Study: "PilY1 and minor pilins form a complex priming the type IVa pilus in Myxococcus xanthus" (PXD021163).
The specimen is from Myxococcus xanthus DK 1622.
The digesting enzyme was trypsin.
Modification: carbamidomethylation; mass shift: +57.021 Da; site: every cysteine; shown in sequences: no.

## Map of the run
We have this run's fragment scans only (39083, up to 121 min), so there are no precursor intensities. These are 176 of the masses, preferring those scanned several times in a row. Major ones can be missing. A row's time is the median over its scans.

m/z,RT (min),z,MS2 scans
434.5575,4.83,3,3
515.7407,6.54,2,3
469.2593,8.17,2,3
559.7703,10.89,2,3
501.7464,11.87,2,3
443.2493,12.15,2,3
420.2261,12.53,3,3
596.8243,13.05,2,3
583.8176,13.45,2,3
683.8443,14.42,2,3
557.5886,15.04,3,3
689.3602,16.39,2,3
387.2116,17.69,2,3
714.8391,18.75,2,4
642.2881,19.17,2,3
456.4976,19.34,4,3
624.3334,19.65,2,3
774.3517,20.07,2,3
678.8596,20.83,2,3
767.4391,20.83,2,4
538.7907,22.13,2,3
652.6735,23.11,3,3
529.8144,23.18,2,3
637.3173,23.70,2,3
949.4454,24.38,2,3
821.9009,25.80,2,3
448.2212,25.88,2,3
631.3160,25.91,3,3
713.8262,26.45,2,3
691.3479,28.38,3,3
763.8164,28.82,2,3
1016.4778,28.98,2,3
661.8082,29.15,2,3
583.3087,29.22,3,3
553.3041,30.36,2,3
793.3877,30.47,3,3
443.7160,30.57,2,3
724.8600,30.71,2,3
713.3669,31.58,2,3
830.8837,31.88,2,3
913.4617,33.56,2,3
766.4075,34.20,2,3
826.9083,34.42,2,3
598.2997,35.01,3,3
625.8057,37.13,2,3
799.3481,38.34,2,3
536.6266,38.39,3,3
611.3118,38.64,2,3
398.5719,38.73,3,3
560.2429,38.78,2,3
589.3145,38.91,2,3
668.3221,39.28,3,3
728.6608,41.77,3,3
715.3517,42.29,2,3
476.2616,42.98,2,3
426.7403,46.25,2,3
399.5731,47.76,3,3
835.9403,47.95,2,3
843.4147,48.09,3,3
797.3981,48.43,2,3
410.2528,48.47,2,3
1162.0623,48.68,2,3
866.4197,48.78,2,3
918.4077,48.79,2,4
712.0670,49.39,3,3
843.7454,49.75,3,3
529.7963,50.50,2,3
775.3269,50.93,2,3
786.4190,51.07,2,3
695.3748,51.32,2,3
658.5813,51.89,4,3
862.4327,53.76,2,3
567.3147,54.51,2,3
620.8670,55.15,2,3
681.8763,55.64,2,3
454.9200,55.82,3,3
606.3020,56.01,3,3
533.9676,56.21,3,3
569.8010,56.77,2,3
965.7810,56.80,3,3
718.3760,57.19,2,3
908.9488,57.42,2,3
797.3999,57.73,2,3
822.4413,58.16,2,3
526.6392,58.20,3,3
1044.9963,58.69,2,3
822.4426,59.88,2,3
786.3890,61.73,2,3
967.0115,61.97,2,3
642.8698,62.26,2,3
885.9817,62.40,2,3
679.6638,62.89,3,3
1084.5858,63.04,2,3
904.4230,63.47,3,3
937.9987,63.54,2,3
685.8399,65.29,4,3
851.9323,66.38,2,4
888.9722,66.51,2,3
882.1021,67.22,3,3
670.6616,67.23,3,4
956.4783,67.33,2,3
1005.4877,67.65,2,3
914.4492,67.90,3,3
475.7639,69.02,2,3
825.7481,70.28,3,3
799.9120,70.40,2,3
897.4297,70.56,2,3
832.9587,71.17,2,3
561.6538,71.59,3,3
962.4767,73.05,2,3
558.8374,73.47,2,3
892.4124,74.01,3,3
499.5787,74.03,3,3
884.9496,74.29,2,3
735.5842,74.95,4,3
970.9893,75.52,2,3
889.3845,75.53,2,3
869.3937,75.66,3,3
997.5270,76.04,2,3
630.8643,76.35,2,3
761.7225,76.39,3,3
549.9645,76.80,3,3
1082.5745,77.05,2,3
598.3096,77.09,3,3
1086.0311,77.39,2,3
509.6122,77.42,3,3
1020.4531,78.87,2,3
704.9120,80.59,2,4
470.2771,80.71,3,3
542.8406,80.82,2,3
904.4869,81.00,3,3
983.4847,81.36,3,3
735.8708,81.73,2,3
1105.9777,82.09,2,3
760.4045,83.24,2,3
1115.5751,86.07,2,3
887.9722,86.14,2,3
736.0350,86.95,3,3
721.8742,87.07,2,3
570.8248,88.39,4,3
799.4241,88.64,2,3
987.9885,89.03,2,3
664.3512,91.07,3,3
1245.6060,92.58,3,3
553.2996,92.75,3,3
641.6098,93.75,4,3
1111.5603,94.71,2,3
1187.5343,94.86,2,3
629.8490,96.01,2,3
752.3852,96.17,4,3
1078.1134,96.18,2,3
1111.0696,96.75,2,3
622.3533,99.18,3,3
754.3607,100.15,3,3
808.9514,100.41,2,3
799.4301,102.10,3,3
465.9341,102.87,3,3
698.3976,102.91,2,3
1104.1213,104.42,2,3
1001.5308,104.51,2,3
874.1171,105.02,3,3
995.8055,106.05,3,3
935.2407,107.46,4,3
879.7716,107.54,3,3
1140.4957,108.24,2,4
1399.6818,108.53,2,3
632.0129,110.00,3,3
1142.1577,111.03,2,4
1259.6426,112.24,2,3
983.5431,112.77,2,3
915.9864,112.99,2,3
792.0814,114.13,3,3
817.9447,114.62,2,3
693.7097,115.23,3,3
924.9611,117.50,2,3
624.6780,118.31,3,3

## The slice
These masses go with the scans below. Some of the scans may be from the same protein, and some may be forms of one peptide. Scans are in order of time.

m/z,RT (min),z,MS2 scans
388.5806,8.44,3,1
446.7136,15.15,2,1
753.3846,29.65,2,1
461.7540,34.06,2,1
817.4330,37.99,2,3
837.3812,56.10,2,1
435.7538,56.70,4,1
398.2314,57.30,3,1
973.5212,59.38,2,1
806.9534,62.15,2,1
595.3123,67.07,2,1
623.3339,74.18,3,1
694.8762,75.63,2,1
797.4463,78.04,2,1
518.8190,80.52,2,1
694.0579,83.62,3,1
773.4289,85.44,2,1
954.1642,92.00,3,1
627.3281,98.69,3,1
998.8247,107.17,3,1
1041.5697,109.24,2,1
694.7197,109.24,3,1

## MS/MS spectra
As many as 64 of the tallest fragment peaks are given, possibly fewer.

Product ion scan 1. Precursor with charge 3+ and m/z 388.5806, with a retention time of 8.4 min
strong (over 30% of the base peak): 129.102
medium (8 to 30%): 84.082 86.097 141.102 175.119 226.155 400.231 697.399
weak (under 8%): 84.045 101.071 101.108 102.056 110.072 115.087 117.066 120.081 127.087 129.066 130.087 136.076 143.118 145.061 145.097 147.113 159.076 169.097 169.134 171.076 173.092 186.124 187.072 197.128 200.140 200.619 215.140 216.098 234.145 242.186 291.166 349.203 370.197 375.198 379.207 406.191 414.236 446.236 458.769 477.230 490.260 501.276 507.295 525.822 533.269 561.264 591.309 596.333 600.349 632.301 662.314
Proposed sequence: IKPKPVTPQR (secure)
Annotation: {"175.119": "y1", "400.231": "y3", "200.619": "y3^2+", "501.276": "y4", "600.349": "y5", "697.399": "y6", "349.203": "y6^2+", "525.822": "y9^2+", "242.186": "b2", "84.045": "imm Q-NH3", "84.082": "imm K-NH3", "86.097": "imm L/I", "101.071": "imm Q", "101.108": "imm K"}
Probable second peptide in the scan: GKVEVTAADGSK [z=3] - y1 147.113, b2 186.124, y2 234.145, y3 291.166, y4 406.191, b4 414.236, y5 477.230

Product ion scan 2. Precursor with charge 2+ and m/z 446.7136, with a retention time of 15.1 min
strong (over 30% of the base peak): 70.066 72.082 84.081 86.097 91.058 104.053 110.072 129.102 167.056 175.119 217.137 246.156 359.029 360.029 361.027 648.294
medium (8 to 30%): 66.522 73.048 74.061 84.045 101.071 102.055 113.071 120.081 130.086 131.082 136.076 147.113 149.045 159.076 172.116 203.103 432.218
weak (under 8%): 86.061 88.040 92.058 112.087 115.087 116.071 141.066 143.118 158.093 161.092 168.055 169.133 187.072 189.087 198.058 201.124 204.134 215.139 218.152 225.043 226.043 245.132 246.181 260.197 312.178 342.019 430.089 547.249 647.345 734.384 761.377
Proposed sequence: MLTDADAR (secure)
Annotation: {"175.119": "y1", "246.156": "y2", "432.218": "y4", "547.249": "y5", "648.294": "y6", "761.377": "y7", "245.132": "b2", "158.093": "y1-NH3", "217.137": "a2", "74.061": "imm T", "86.097": "imm L/I", "88.040": "imm D", "104.053": "imm M", "112.087": "imm R-NH3"}

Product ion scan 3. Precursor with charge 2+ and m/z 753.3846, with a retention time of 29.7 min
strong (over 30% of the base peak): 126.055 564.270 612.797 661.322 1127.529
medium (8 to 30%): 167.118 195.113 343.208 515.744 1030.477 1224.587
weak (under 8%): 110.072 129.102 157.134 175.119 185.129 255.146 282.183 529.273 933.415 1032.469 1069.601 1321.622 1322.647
Proposed sequence: ALPPPPSSTEGEAPR (secure)
Annotation: {"175.119": "y1", "343.208": "y3", "529.273": "y5", "933.415": "y9", "1030.477": "y10", "515.744": "y10^2+", "1127.529": "y11", "564.270": "y11^2+", "1224.587": "y12", "612.797": "y12^2+", "1321.622": "y13", "661.322": "y13^2+", "185.129": "b2", "282.183": "b3", "255.146": "y2-NH3", "167.118": "b2-H2O", "157.134": "a2", "195.113": "internal PP"}

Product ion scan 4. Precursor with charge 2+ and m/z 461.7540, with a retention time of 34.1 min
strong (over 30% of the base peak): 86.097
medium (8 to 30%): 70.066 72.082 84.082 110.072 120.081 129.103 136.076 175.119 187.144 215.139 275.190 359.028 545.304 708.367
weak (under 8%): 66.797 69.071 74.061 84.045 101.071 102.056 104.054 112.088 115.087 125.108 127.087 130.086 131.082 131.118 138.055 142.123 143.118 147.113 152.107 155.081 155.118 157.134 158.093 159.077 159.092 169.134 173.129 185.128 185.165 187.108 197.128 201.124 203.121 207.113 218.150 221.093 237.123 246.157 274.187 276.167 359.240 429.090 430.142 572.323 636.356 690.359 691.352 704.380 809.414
Proposed sequence: LTYGELAR (probable)
Annotation: {"175.119": "y1", "246.157": "y2", "359.240": "y3", "545.304": "y5", "708.367": "y6", "809.414": "y7", "215.139": "b2", "158.093": "y1-NH3", "690.359": "y6-H2O", "197.128": "b2-H2O", "187.144": "a2", "157.134": "internal LA-CO", "185.128": "internal LA", "221.093": "internal YG", "74.061": "imm T", "84.045": "imm E-H2O", "86.097": "imm L/I", "102.056": "imm E", "112.088": "imm R-NH3", "136.076": "imm Y"}

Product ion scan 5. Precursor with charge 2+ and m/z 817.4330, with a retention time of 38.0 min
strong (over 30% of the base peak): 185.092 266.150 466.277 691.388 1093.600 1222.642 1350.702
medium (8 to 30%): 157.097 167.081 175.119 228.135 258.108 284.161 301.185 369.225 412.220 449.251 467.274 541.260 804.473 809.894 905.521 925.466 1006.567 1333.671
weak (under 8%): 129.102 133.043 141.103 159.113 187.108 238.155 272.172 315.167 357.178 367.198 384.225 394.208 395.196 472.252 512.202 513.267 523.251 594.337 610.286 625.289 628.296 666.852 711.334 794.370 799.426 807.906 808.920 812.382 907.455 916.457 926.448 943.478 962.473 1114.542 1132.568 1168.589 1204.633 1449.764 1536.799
Proposed sequence: no reliable match

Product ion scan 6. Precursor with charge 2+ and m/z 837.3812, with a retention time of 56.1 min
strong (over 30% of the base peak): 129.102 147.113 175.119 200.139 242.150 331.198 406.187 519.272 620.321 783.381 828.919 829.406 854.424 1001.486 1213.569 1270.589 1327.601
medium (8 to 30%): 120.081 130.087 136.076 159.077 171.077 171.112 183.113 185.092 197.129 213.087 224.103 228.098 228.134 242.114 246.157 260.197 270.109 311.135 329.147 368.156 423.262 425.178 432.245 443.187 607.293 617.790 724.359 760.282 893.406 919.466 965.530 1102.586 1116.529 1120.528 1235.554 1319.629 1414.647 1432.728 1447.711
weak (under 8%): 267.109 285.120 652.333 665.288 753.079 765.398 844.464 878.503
Proposed sequence: GTTSGGPDFAYTLCAR (secure)
Annotation: {"175.119": "y1", "246.157": "y2", "406.187": "y3", "519.272": "y4", "620.321": "y5", "783.381": "y6", "854.424": "y7", "1001.486": "y8", "1116.529": "y9", "1213.569": "y10", "607.293": "y10^2+", "1270.589": "y11", "1327.601": "y12", "1414.647": "y13", "159.077": "b2", "242.114": "b3-H2O", "329.147": "b4-H2O", "443.187": "b6-H2O", "185.092": "internal PD-CO", "213.087": "internal PD", "270.109": "internal GPD", "120.081": "imm F", "136.076": "imm Y"}
Probable second peptide in the scan: QVTEDHSLLNDYLK [z=2] - y1 147.113, b2 228.134, y2 260.197, y3 423.262, y5 652.333, y7 878.503, y8 965.530, y9 1102.586, y12 1447.711

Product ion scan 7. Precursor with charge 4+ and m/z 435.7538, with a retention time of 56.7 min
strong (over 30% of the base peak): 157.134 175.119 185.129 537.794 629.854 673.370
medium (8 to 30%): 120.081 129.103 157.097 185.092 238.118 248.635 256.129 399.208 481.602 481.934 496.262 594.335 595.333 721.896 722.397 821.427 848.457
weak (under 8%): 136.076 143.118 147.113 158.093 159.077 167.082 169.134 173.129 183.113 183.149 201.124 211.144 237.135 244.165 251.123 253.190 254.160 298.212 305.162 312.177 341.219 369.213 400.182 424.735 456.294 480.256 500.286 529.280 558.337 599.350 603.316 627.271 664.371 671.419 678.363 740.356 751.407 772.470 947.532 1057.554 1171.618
Proposed sequence: LALPSALPRPEVPSHR (secure)
Annotation: {"175.119": "y1", "312.177": "y2", "399.208": "y3", "496.262": "y4", "248.635": "y4^2+", "595.333": "y5", "821.427": "y7", "537.794": "y9^2+", "594.335": "y10^2+", "629.854": "y11^2+", "673.370": "y12^2+", "721.896": "y13^2+", "481.602": "y13^3+", "185.129": "b2", "298.212": "b3", "158.093": "y1-NH3", "1057.554": "y9-NH3", "529.280": "y9-NH3^2+", "664.371": "y12-H2O^2+", "157.134": "a2", "157.097": "internal PS-CO", "159.077": "internal SA", "167.082": "internal PS-H2O", "183.149": "internal LP-CO", "185.092": "internal PS", "211.144": "internal LP", "238.118": "internal PSA-H2O", "254.160": "internal PR", "256.129": "internal PSA", "369.213": "internal ALPS", "480.256": "internal PRPE", "481.934": "y13^3+ 13C", "722.397": "y13^2+ 13C"}

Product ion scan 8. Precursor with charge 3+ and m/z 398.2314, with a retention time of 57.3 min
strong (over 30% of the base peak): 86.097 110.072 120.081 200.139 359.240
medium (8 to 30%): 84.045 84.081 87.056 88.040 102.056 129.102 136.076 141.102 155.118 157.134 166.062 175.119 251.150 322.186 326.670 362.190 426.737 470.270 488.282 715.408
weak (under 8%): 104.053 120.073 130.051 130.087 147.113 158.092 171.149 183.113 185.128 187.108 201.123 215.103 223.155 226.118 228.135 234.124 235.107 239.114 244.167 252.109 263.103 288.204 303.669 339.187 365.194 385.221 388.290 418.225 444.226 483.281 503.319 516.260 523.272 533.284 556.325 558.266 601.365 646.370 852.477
Proposed sequence: NLLHNLEAIR (secure)
Annotation: {"175.119": "y1", "288.204": "y2", "359.240": "y3", "488.282": "y4", "601.365": "y5", "715.408": "y6", "852.477": "y7", "426.737": "y7^2+", "483.281": "y8^2+", "228.135": "b2", "158.092": "y1-NH3", "470.270": "y4-H2O", "418.225": "y7-NH3^2+", "87.056": "a1", "200.139": "a2", "157.134": "internal AI-CO", "185.128": "internal AI", "223.155": "internal LH-CO", "251.150": "internal LH", "252.109": "internal HN", "365.194": "internal LHN", "84.045": "imm E-H2O", "86.097": "imm L/I", "102.056": "imm E", "110.072": "imm H"}

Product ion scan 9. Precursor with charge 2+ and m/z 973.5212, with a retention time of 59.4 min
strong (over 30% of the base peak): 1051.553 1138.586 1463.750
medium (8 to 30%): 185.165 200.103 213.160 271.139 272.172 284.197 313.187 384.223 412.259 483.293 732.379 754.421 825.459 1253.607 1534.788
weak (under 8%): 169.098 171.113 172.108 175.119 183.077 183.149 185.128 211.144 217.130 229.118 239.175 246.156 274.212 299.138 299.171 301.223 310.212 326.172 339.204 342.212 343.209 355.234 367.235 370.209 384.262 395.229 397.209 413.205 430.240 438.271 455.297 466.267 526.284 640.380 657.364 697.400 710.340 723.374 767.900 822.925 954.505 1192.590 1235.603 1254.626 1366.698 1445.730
Proposed sequence: VLAQAPLDSPEAGGPLSAPR (secure)
Annotation: {"175.119": "y1", "272.172": "y2", "343.209": "y3", "430.240": "y4", "640.380": "y6", "697.400": "y7", "754.421": "y8", "825.459": "y9", "954.505": "y10", "1051.553": "y11", "526.284": "y11^2+", "1138.586": "y12", "1253.607": "y13", "1366.698": "y14", "1463.750": "y15", "732.379": "y15^2+", "1534.788": "y16", "767.900": "y16^2+", "213.160": "b2", "284.197": "b3", "412.259": "b4", "483.293": "b5", "1235.603": "y13-H2O", "1445.730": "y15-H2O", "723.374": "y15-H2O^2+", "822.925": "y17-H2O^2+", "395.229": "b4-NH3", "466.267": "b5-NH3", "185.165": "a2", "384.262": "a4", "455.297": "a5", "169.098": "internal AP", "172.108": "internal AQ-CO", "183.149": "internal PL-CO", "185.128": "internal LA", "200.103": "internal AQ", "211.144": "internal PL", "229.118": "internal LD", "271.139": "internal AQA", "313.187": "internal LAQ", "326.172": "internal PLD", "384.223": "internal LAQA", "397.209": "internal APLD", "413.205": "internal PLDS"}

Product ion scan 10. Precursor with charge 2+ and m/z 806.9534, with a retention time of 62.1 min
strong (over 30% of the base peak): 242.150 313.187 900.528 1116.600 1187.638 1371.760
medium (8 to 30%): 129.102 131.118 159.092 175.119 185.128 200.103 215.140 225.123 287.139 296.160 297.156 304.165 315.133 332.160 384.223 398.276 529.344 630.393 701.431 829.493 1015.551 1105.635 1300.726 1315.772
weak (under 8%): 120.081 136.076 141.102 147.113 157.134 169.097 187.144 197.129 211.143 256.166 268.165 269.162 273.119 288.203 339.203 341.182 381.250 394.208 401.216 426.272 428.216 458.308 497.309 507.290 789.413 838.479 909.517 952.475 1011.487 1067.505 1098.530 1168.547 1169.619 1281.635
Proposed sequence: LQAIATDAQATAGLIR (secure)
Annotation: {"175.119": "y1", "288.203": "y2", "458.308": "y4", "529.344": "y5", "630.393": "y6", "701.431": "y7", "829.493": "y8", "900.528": "y9", "1015.551": "y10", "1116.600": "y11", "1187.638": "y12", "1300.726": "y13", "1371.760": "y14", "242.150": "b2", "313.187": "b3", "426.272": "b4", "497.309": "b5", "1169.619": "y12-H2O", "225.123": "b2-NH3", "296.160": "b3-NH3", "398.276": "a4", "157.134": "internal AI-CO", "185.128": "internal AI", "200.103": "internal QA", "256.166": "internal AIA", "384.223": "internal QAIA"}

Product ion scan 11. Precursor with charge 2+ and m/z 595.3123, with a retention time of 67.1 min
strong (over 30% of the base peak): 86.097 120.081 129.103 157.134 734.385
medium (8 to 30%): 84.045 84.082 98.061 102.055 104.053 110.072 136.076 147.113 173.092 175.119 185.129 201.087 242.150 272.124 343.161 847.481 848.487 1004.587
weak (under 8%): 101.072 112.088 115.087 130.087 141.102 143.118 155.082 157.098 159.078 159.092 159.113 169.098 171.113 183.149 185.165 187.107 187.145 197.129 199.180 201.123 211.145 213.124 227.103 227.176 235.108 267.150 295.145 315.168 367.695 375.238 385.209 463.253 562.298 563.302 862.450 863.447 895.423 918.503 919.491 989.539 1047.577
Proposed sequence: AEAALPFDLSR (secure)
Annotation: {"175.119": "y1", "375.238": "y3", "734.385": "y6", "367.695": "y6^2+", "918.503": "y8", "989.539": "y9", "201.087": "b2", "272.124": "b3", "343.161": "b4", "173.092": "a2", "315.168": "a4", "157.134": "internal AL-CO", "183.149": "internal LP-CO", "185.129": "internal AL", "201.123": "internal LS", "211.145": "internal LP", "385.209": "internal EAAL", "84.045": "imm E-H2O", "86.097": "imm L/I", "102.055": "imm E", "112.088": "imm R-NH3", "120.081": "imm F"}

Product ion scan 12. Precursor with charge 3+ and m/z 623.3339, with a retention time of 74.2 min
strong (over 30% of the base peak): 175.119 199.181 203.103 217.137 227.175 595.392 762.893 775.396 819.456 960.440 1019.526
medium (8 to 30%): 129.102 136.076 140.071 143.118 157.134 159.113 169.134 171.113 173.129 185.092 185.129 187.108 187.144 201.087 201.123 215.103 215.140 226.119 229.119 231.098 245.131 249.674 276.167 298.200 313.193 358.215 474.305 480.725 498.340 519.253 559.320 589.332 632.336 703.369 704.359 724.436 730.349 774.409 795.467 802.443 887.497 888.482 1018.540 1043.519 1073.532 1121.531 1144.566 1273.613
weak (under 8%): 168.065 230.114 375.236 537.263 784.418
Proposed sequence: TEAERPFELAEPPLLR (probable)
Annotation: {"175.119": "y1", "498.340": "y4", "249.674": "y4^2+", "595.392": "y5", "298.200": "y5^2+", "724.436": "y6", "795.467": "y7", "819.456": "y14^2+", "231.098": "b2", "960.440": "b8", "480.725": "b8^2+", "1073.532": "b9", "537.263": "b9^2+", "1144.566": "b10", "1273.613": "b11", "203.103": "a2"}

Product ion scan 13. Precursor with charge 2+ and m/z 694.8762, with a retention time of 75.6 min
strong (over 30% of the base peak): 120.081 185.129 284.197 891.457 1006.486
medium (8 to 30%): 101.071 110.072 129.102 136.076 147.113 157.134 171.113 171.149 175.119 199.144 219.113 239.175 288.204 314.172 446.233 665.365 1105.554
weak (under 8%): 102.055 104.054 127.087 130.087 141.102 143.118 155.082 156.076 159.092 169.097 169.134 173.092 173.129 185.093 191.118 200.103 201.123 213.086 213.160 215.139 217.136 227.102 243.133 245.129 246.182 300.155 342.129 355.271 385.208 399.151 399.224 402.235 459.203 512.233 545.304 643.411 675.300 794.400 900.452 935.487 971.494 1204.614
Proposed sequence: LAVVDPETFELR (secure)
Annotation: {"175.119": "y1", "288.204": "y2", "665.365": "y5", "794.400": "y6", "891.457": "y7", "446.233": "y7^2+", "1006.486": "y8", "1105.554": "y9", "1204.614": "y10", "185.129": "b2", "284.197": "b3", "157.134": "a2", "143.118": "internal AV-CO", "171.113": "internal AV", "171.149": "internal VV-CO", "185.093": "internal DP-CO", "199.144": "internal VV", "213.086": "internal DP", "215.139": "internal EL-CO", "227.102": "internal PE", "243.133": "internal EL", "314.172": "internal VVD", "342.129": "internal DPE", "385.208": "internal AVVD", "102.055": "imm E", "120.081": "imm F"}

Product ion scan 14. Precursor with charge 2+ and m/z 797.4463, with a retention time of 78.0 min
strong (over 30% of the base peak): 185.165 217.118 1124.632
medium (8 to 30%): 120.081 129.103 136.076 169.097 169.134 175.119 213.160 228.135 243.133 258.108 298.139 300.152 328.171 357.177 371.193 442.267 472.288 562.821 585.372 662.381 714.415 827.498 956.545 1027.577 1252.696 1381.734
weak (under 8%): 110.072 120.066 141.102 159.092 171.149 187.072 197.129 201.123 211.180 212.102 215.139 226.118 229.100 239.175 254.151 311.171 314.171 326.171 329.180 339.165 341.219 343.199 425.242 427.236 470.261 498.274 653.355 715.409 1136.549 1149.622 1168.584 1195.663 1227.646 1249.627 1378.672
Proposed sequence: VLEGAPAELELPLSR (secure)
Annotation: {"175.119": "y1", "472.288": "y4", "585.372": "y5", "714.415": "y6", "827.498": "y7", "956.545": "y8", "1027.577": "y9", "1124.632": "y10", "562.821": "y10^2+", "1195.663": "y11", "1252.696": "y12", "1381.734": "y13", "213.160": "b2", "470.261": "b5", "185.165": "a2", "442.267": "a5", "141.102": "internal AP-CO", "169.097": "internal AP", "187.072": "internal EG", "201.123": "internal LS", "215.139": "internal LE-CO", "226.118": "internal GAP", "243.133": "internal LE", "258.108": "internal EGA", "298.139": "internal PAE", "314.171": "internal AEL", "371.193": "internal LEGA", "653.355": "internal PAELEL"}

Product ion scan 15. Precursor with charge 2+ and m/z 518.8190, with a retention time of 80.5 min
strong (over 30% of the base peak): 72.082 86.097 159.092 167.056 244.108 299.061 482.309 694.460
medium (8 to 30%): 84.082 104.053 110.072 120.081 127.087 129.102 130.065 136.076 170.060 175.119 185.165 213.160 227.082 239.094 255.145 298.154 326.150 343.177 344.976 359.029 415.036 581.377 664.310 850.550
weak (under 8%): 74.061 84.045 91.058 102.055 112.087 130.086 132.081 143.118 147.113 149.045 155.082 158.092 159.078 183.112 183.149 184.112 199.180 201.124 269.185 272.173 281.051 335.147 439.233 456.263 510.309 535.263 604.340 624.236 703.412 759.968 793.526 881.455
Proposed sequence: WGVIVPLPR (secure)
Annotation: {"175.119": "y1", "272.173": "y2", "482.309": "y4", "581.377": "y5", "694.460": "y6", "793.526": "y7", "850.550": "y8", "244.108": "b2", "343.177": "b3", "456.263": "b4", "158.092": "y1-NH3", "255.145": "y2-NH3", "510.309": "p-NH3^2+", "185.165": "internal VI-CO", "213.160": "internal VI", "72.082": "imm V", "86.097": "imm L/I", "112.087": "imm R-NH3", "159.092": "imm W"}

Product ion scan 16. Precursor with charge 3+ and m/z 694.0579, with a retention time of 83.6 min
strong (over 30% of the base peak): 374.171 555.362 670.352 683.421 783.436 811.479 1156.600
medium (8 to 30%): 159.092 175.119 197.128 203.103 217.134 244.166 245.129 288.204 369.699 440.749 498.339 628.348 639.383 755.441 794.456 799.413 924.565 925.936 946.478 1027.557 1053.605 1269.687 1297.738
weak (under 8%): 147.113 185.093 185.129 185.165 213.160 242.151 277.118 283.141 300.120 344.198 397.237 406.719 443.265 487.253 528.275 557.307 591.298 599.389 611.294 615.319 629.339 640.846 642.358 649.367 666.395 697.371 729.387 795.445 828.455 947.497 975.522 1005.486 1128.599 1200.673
Proposed sequence: LREEAALPFELQQGPLLR (secure)
Annotation: {"175.119": "y1", "288.204": "y2", "498.339": "y4", "555.362": "y5", "683.421": "y6", "811.479": "y7", "924.565": "y8", "1053.605": "y9", "1200.673": "y10", "1297.738": "y11", "649.367": "y11^2+", "528.275": "b4", "670.352": "b6", "783.436": "b7", "440.749": "b8^2+", "1027.557": "b9", "1156.600": "b10", "1269.687": "b11", "666.395": "y6-NH3", "794.456": "y7-NH3", "975.522": "y17-NH3^2+", "642.358": "a6", "755.441": "a7", "1128.599": "a10", "185.129": "internal AL", "217.134": "internal PF-CO", "242.151": "internal LQ", "245.129": "internal PF", "277.118": "internal FE", "283.141": "internal QGP", "374.171": "internal PFE", "487.253": "internal LPFE", "615.319": "internal PFELQ"}

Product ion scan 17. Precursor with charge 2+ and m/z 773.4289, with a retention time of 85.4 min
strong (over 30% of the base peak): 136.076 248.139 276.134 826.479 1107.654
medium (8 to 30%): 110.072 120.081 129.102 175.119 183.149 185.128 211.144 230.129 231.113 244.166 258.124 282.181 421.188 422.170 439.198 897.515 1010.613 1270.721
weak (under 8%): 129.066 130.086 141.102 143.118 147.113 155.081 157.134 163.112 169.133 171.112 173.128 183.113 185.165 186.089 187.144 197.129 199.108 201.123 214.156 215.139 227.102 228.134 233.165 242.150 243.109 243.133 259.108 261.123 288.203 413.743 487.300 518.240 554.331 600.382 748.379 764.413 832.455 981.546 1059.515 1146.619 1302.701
Proposed sequence: QFYPIAPELAQLR (secure)
Annotation: {"175.119": "y1", "288.203": "y2", "487.300": "y4", "600.382": "y5", "826.479": "y7", "413.743": "y7^2+", "897.515": "y8", "1107.654": "y10", "554.331": "y10^2+", "1270.721": "y11", "276.134": "b2", "439.198": "b3", "258.124": "b2-H2O", "259.108": "b2-NH3", "421.188": "b3-H2O", "422.170": "b3-NH3", "518.240": "b4-H2O", "248.139": "a2", "764.413": "p-H2O^2+", "157.134": "internal IA-CO", "183.149": "internal PI-CO", "185.128": "internal IA", "199.108": "internal PE-CO", "211.144": "internal PI", "214.156": "internal QL-CO", "215.139": "internal EL-CO", "227.102": "internal PE", "242.150": "internal QL", "243.133": "internal EL", "261.123": "internal YP", "282.181": "internal PIA", "120.081": "imm F", "136.076": "imm Y"}

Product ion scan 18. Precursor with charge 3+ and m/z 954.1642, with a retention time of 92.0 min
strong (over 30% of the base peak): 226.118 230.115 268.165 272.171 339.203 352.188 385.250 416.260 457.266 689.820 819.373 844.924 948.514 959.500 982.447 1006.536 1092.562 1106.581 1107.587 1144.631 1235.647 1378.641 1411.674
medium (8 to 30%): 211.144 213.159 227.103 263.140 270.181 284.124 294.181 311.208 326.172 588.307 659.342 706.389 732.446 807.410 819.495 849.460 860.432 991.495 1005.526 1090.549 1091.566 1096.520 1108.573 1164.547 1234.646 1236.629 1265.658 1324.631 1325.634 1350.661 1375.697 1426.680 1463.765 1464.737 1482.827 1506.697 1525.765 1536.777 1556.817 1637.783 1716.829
Proposed sequence: VHLLDAGLEPVPLGAPGELYCAGDGLAR (probable)
Annotation: {"416.260": "y4", "588.307": "y6", "659.342": "y7", "819.373": "y8", "982.447": "y9", "1378.641": "y13", "689.820": "y13^2+", "1506.697": "y15", "1716.829": "y17", "706.389": "b7", "948.514": "b9", "1144.631": "b11", "1482.827": "b15", "1092.562": "b21-H2O^2+", "226.118": "internal GAP", "268.165": "internal PLG", "284.124": "internal PGE", "294.181": "internal PVP", "326.172": "internal EPV", "339.203": "internal PLGA"}

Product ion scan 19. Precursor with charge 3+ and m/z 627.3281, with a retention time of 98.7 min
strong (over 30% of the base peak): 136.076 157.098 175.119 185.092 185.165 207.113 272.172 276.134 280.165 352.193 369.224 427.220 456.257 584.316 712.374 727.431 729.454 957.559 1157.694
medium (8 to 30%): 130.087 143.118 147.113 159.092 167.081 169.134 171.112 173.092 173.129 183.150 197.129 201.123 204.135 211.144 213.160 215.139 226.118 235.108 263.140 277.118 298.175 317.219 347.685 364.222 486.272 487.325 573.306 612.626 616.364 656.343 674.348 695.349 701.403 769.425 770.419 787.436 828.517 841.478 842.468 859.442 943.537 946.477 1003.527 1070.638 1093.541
Proposed sequence: SPLFQTIFSFQQSPPR (secure)
Annotation: {"175.119": "y1", "272.172": "y2", "369.224": "y3", "456.257": "y4", "584.316": "y5", "712.374": "y6", "859.442": "y7", "946.477": "y8", "1093.541": "y9", "185.092": "b2", "298.175": "b3", "573.306": "b5", "674.348": "b6", "787.436": "b7", "695.349": "y6-NH3", "347.685": "y6-H2O^2+", "167.081": "b2-H2O", "280.165": "b3-H2O", "656.343": "b6-H2O", "769.425": "b7-H2O", "1003.527": "b9-H2O", "157.098": "a2", "183.150": "internal PL-CO", "197.129": "internal TI-H2O", "207.113": "internal FS-CO", "211.144": "internal PL", "215.139": "internal TI", "235.108": "internal FS", "276.134": "internal FQ", "486.272": "internal PLFQ"}

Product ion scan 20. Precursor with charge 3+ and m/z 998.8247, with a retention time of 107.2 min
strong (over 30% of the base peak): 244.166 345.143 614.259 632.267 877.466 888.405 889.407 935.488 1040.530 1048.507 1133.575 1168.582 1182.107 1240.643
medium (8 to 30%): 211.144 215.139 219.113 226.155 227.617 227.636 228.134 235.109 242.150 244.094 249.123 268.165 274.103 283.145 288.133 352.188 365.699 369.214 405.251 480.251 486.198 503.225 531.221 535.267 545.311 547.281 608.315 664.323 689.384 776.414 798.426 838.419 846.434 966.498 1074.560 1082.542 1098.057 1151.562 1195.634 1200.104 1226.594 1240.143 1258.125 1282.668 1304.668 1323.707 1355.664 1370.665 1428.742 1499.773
Proposed sequence: ASDAWTPPPLSGDSLAFLQYTSGSTSLPK (probable)
Annotation: {"244.166": "y2", "689.384": "y7", "776.414": "y8", "877.466": "y9", "1040.530": "y10", "1168.582": "y11", "1428.742": "y13", "1499.773": "y14", "1133.575": "y22^2+", "1182.107": "y23^2+", "274.103": "b3", "345.143": "b4", "531.221": "b5", "632.267": "b6", "226.155": "y2-H2O", "1151.562": "y11-NH3", "798.426": "y15-NH3^2+", "614.259": "b6-H2O", "503.225": "a5", "211.144": "internal PL", "219.113": "internal AF", "242.150": "internal LQ", "288.133": "internal WT", "405.251": "internal PPPL"}

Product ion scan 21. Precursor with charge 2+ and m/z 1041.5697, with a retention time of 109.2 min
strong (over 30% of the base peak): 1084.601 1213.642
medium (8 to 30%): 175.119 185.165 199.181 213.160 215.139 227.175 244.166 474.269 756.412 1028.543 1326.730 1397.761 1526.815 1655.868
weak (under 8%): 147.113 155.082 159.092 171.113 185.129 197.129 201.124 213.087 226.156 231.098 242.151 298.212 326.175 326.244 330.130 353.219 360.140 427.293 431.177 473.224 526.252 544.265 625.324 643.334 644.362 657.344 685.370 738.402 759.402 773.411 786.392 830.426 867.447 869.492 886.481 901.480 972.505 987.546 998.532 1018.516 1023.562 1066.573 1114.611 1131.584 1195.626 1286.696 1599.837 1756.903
Proposed sequence: LVLTEEALEPTLEGILADR (secure)
Annotation: {"175.119": "y1", "474.269": "y4", "644.362": "y6", "773.411": "y7", "987.546": "y9", "1084.601": "y10", "1213.642": "y11", "1326.730": "y12", "1397.761": "y13", "1526.815": "y14", "1655.868": "y15", "1756.903": "y16", "213.160": "b2", "326.244": "b3", "427.293": "b4", "685.370": "b6", "756.412": "b7", "869.492": "b8", "998.532": "b9", "1066.573": "y10-H2O", "1195.626": "y11-H2O", "738.402": "b7-H2O", "185.165": "a2", "171.113": "internal GI", "185.129": "internal AL", "197.129": "internal LT-H2O", "199.181": "internal IL-CO", "213.087": "internal TE-H2O", "215.139": "internal LT", "227.175": "internal IL", "231.098": "internal TE", "298.212": "internal ILA", "330.130": "internal EEA", "360.140": "internal TEE", "431.177": "internal TEEA", "473.224": "internal LTEE"}

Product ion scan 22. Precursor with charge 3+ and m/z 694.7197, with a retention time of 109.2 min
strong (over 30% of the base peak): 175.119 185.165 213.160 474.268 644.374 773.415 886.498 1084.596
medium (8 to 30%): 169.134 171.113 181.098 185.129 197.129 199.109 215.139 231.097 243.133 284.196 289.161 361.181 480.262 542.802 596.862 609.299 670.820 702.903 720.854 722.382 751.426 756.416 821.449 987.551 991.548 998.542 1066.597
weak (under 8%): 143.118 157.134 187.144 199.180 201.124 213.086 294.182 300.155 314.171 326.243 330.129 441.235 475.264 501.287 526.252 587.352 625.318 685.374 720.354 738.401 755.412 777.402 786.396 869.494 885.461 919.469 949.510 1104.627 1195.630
Same neutral mass as scan 21, in a different charge state and at about the same time. Shared peaks include that scan's b8, b9, y1, y4, y6, y7, y9 and y10.
Proposed sequence: LVLTEEALEPTLEGILADR (secure)
Annotation: {"175.119": "y1", "361.181": "y3", "181.098": "y3^2+", "474.268": "y4", "587.352": "y5", "294.182": "y5^2+", "644.374": "y6", "773.415": "y7", "886.498": "y8", "987.551": "y9", "1084.596": "y10", "542.802": "y10^2+", "213.160": "b2", "326.243": "b3", "685.374": "b6", "756.416": "b7", "869.494": "b8", "998.542": "b9", "314.171": "y6-NH3^2+", "755.412": "y7-H2O", "1066.597": "y10-H2O", "1195.630": "y11-H2O", "738.401": "b7-H2O", "185.165": "a2", "143.118": "internal GI-CO", "157.134": "internal AL-CO", "171.113": "internal GI", "185.129": "internal AL", "187.144": "internal LT-CO", "197.129": "internal LT-H2O", "199.109": "internal PT", "213.086": "internal TE-H2O", "215.139": "internal LT", "231.097": "internal TE", "243.133": "internal LE", "284.196": "internal GIL", "300.155": "internal LEG", "330.129": "internal EEA", "441.235": "internal LEPT"}

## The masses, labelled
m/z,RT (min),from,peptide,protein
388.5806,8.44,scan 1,IKPKPVTPQR,Non-ribosomal peptide synthase (Q1D3K4)
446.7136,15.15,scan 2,MLTDADAR,Non-ribosomal peptide synthase (Q1D3K4)
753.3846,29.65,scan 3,ALPPPPSSTEGEAPR,Non-ribosomal peptide synthase (Q1D3K4)
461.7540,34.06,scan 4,LTYGELAR,Non-ribosomal peptide synthase (Q1D3K4)
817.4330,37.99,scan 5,no label,-
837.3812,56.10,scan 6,GTTSGGPDFAYTLCAR,Non-ribosomal peptide synthase (Q1D3K4)
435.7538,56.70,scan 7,LALPSALPRPEVPSHR,Non-ribosomal peptide synthase (Q1D3K4)
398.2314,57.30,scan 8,NLLHNLEAIR,Non-ribosomal peptide synthase (Q1D3K4)
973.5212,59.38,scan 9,VLAQAPLDSPEAGGPLSAPR,Non-ribosomal peptide synthase (Q1D3K4)
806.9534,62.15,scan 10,LQAIATDAQATAGLIR,Non-ribosomal peptide synthase (Q1D3K4)
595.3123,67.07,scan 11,AEAALPFDLSR,Non-ribosomal peptide synthase (Q1D3K4)
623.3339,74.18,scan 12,TEAERPFELAEPPLLR,Non-ribosomal peptide synthase (Q1D3K4)
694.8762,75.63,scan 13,LAVVDPETFELR,Non-ribosomal peptide synthase (Q1D3K4)
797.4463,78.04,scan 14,VLEGAPAELELPLSR,Non-ribosomal peptide synthase (Q1D3K4)
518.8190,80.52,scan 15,WGVIVPLPR,Non-ribosomal peptide synthase (Q1D3K4)
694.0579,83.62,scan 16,LREEAALPFELQQGPLLR,Non-ribosomal peptide synthase (Q1D3K4)
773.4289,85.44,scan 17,QFYPIAPELAQLR,Non-ribosomal peptide synthase (Q1D3K4)
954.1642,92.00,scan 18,VHLLDAGLEPVPLGAPGELYCAGDGLAR,Non-ribosomal peptide synthase (Q1D3K4)
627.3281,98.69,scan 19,SPLFQTIFSFQQSPPR,Non-ribosomal peptide synthase (Q1D3K4)
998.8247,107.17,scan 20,ASDAWTPPPLSGDSLAFLQYTSGSTSLPK,Non-ribosomal peptide synthase (Q1D3K4)
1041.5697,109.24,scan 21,LVLTEEALEPTLEGILADR,Non-ribosomal peptide synthase (Q1D3K4)
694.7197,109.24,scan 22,LVLTEEALEPTLEGILADR,Non-ribosomal peptide synthase (Q1D3K4)

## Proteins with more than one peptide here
- Scans 1, 2, 3, 4, 6, 7, 8, 9, 10, 11, 12, 13, 14, 15, 16, 17, 18, 19, 20, 21 and 22: 20 peptides of Non-ribosomal peptide synthase (MXAN_4601, Q1D3K4). These scans cover residues 108-123, 132-144, 155-183, 191-200, 261-276, 385-396, 644-652, 782-799, 1027-1042, 1650-1664, 1856-1866, 1953-1967, 2240-2247, 2306-2332, 2537-2564, 2706-2725, 2916-2931, 3021-3036 and 3278-3287 of its 3292 residues.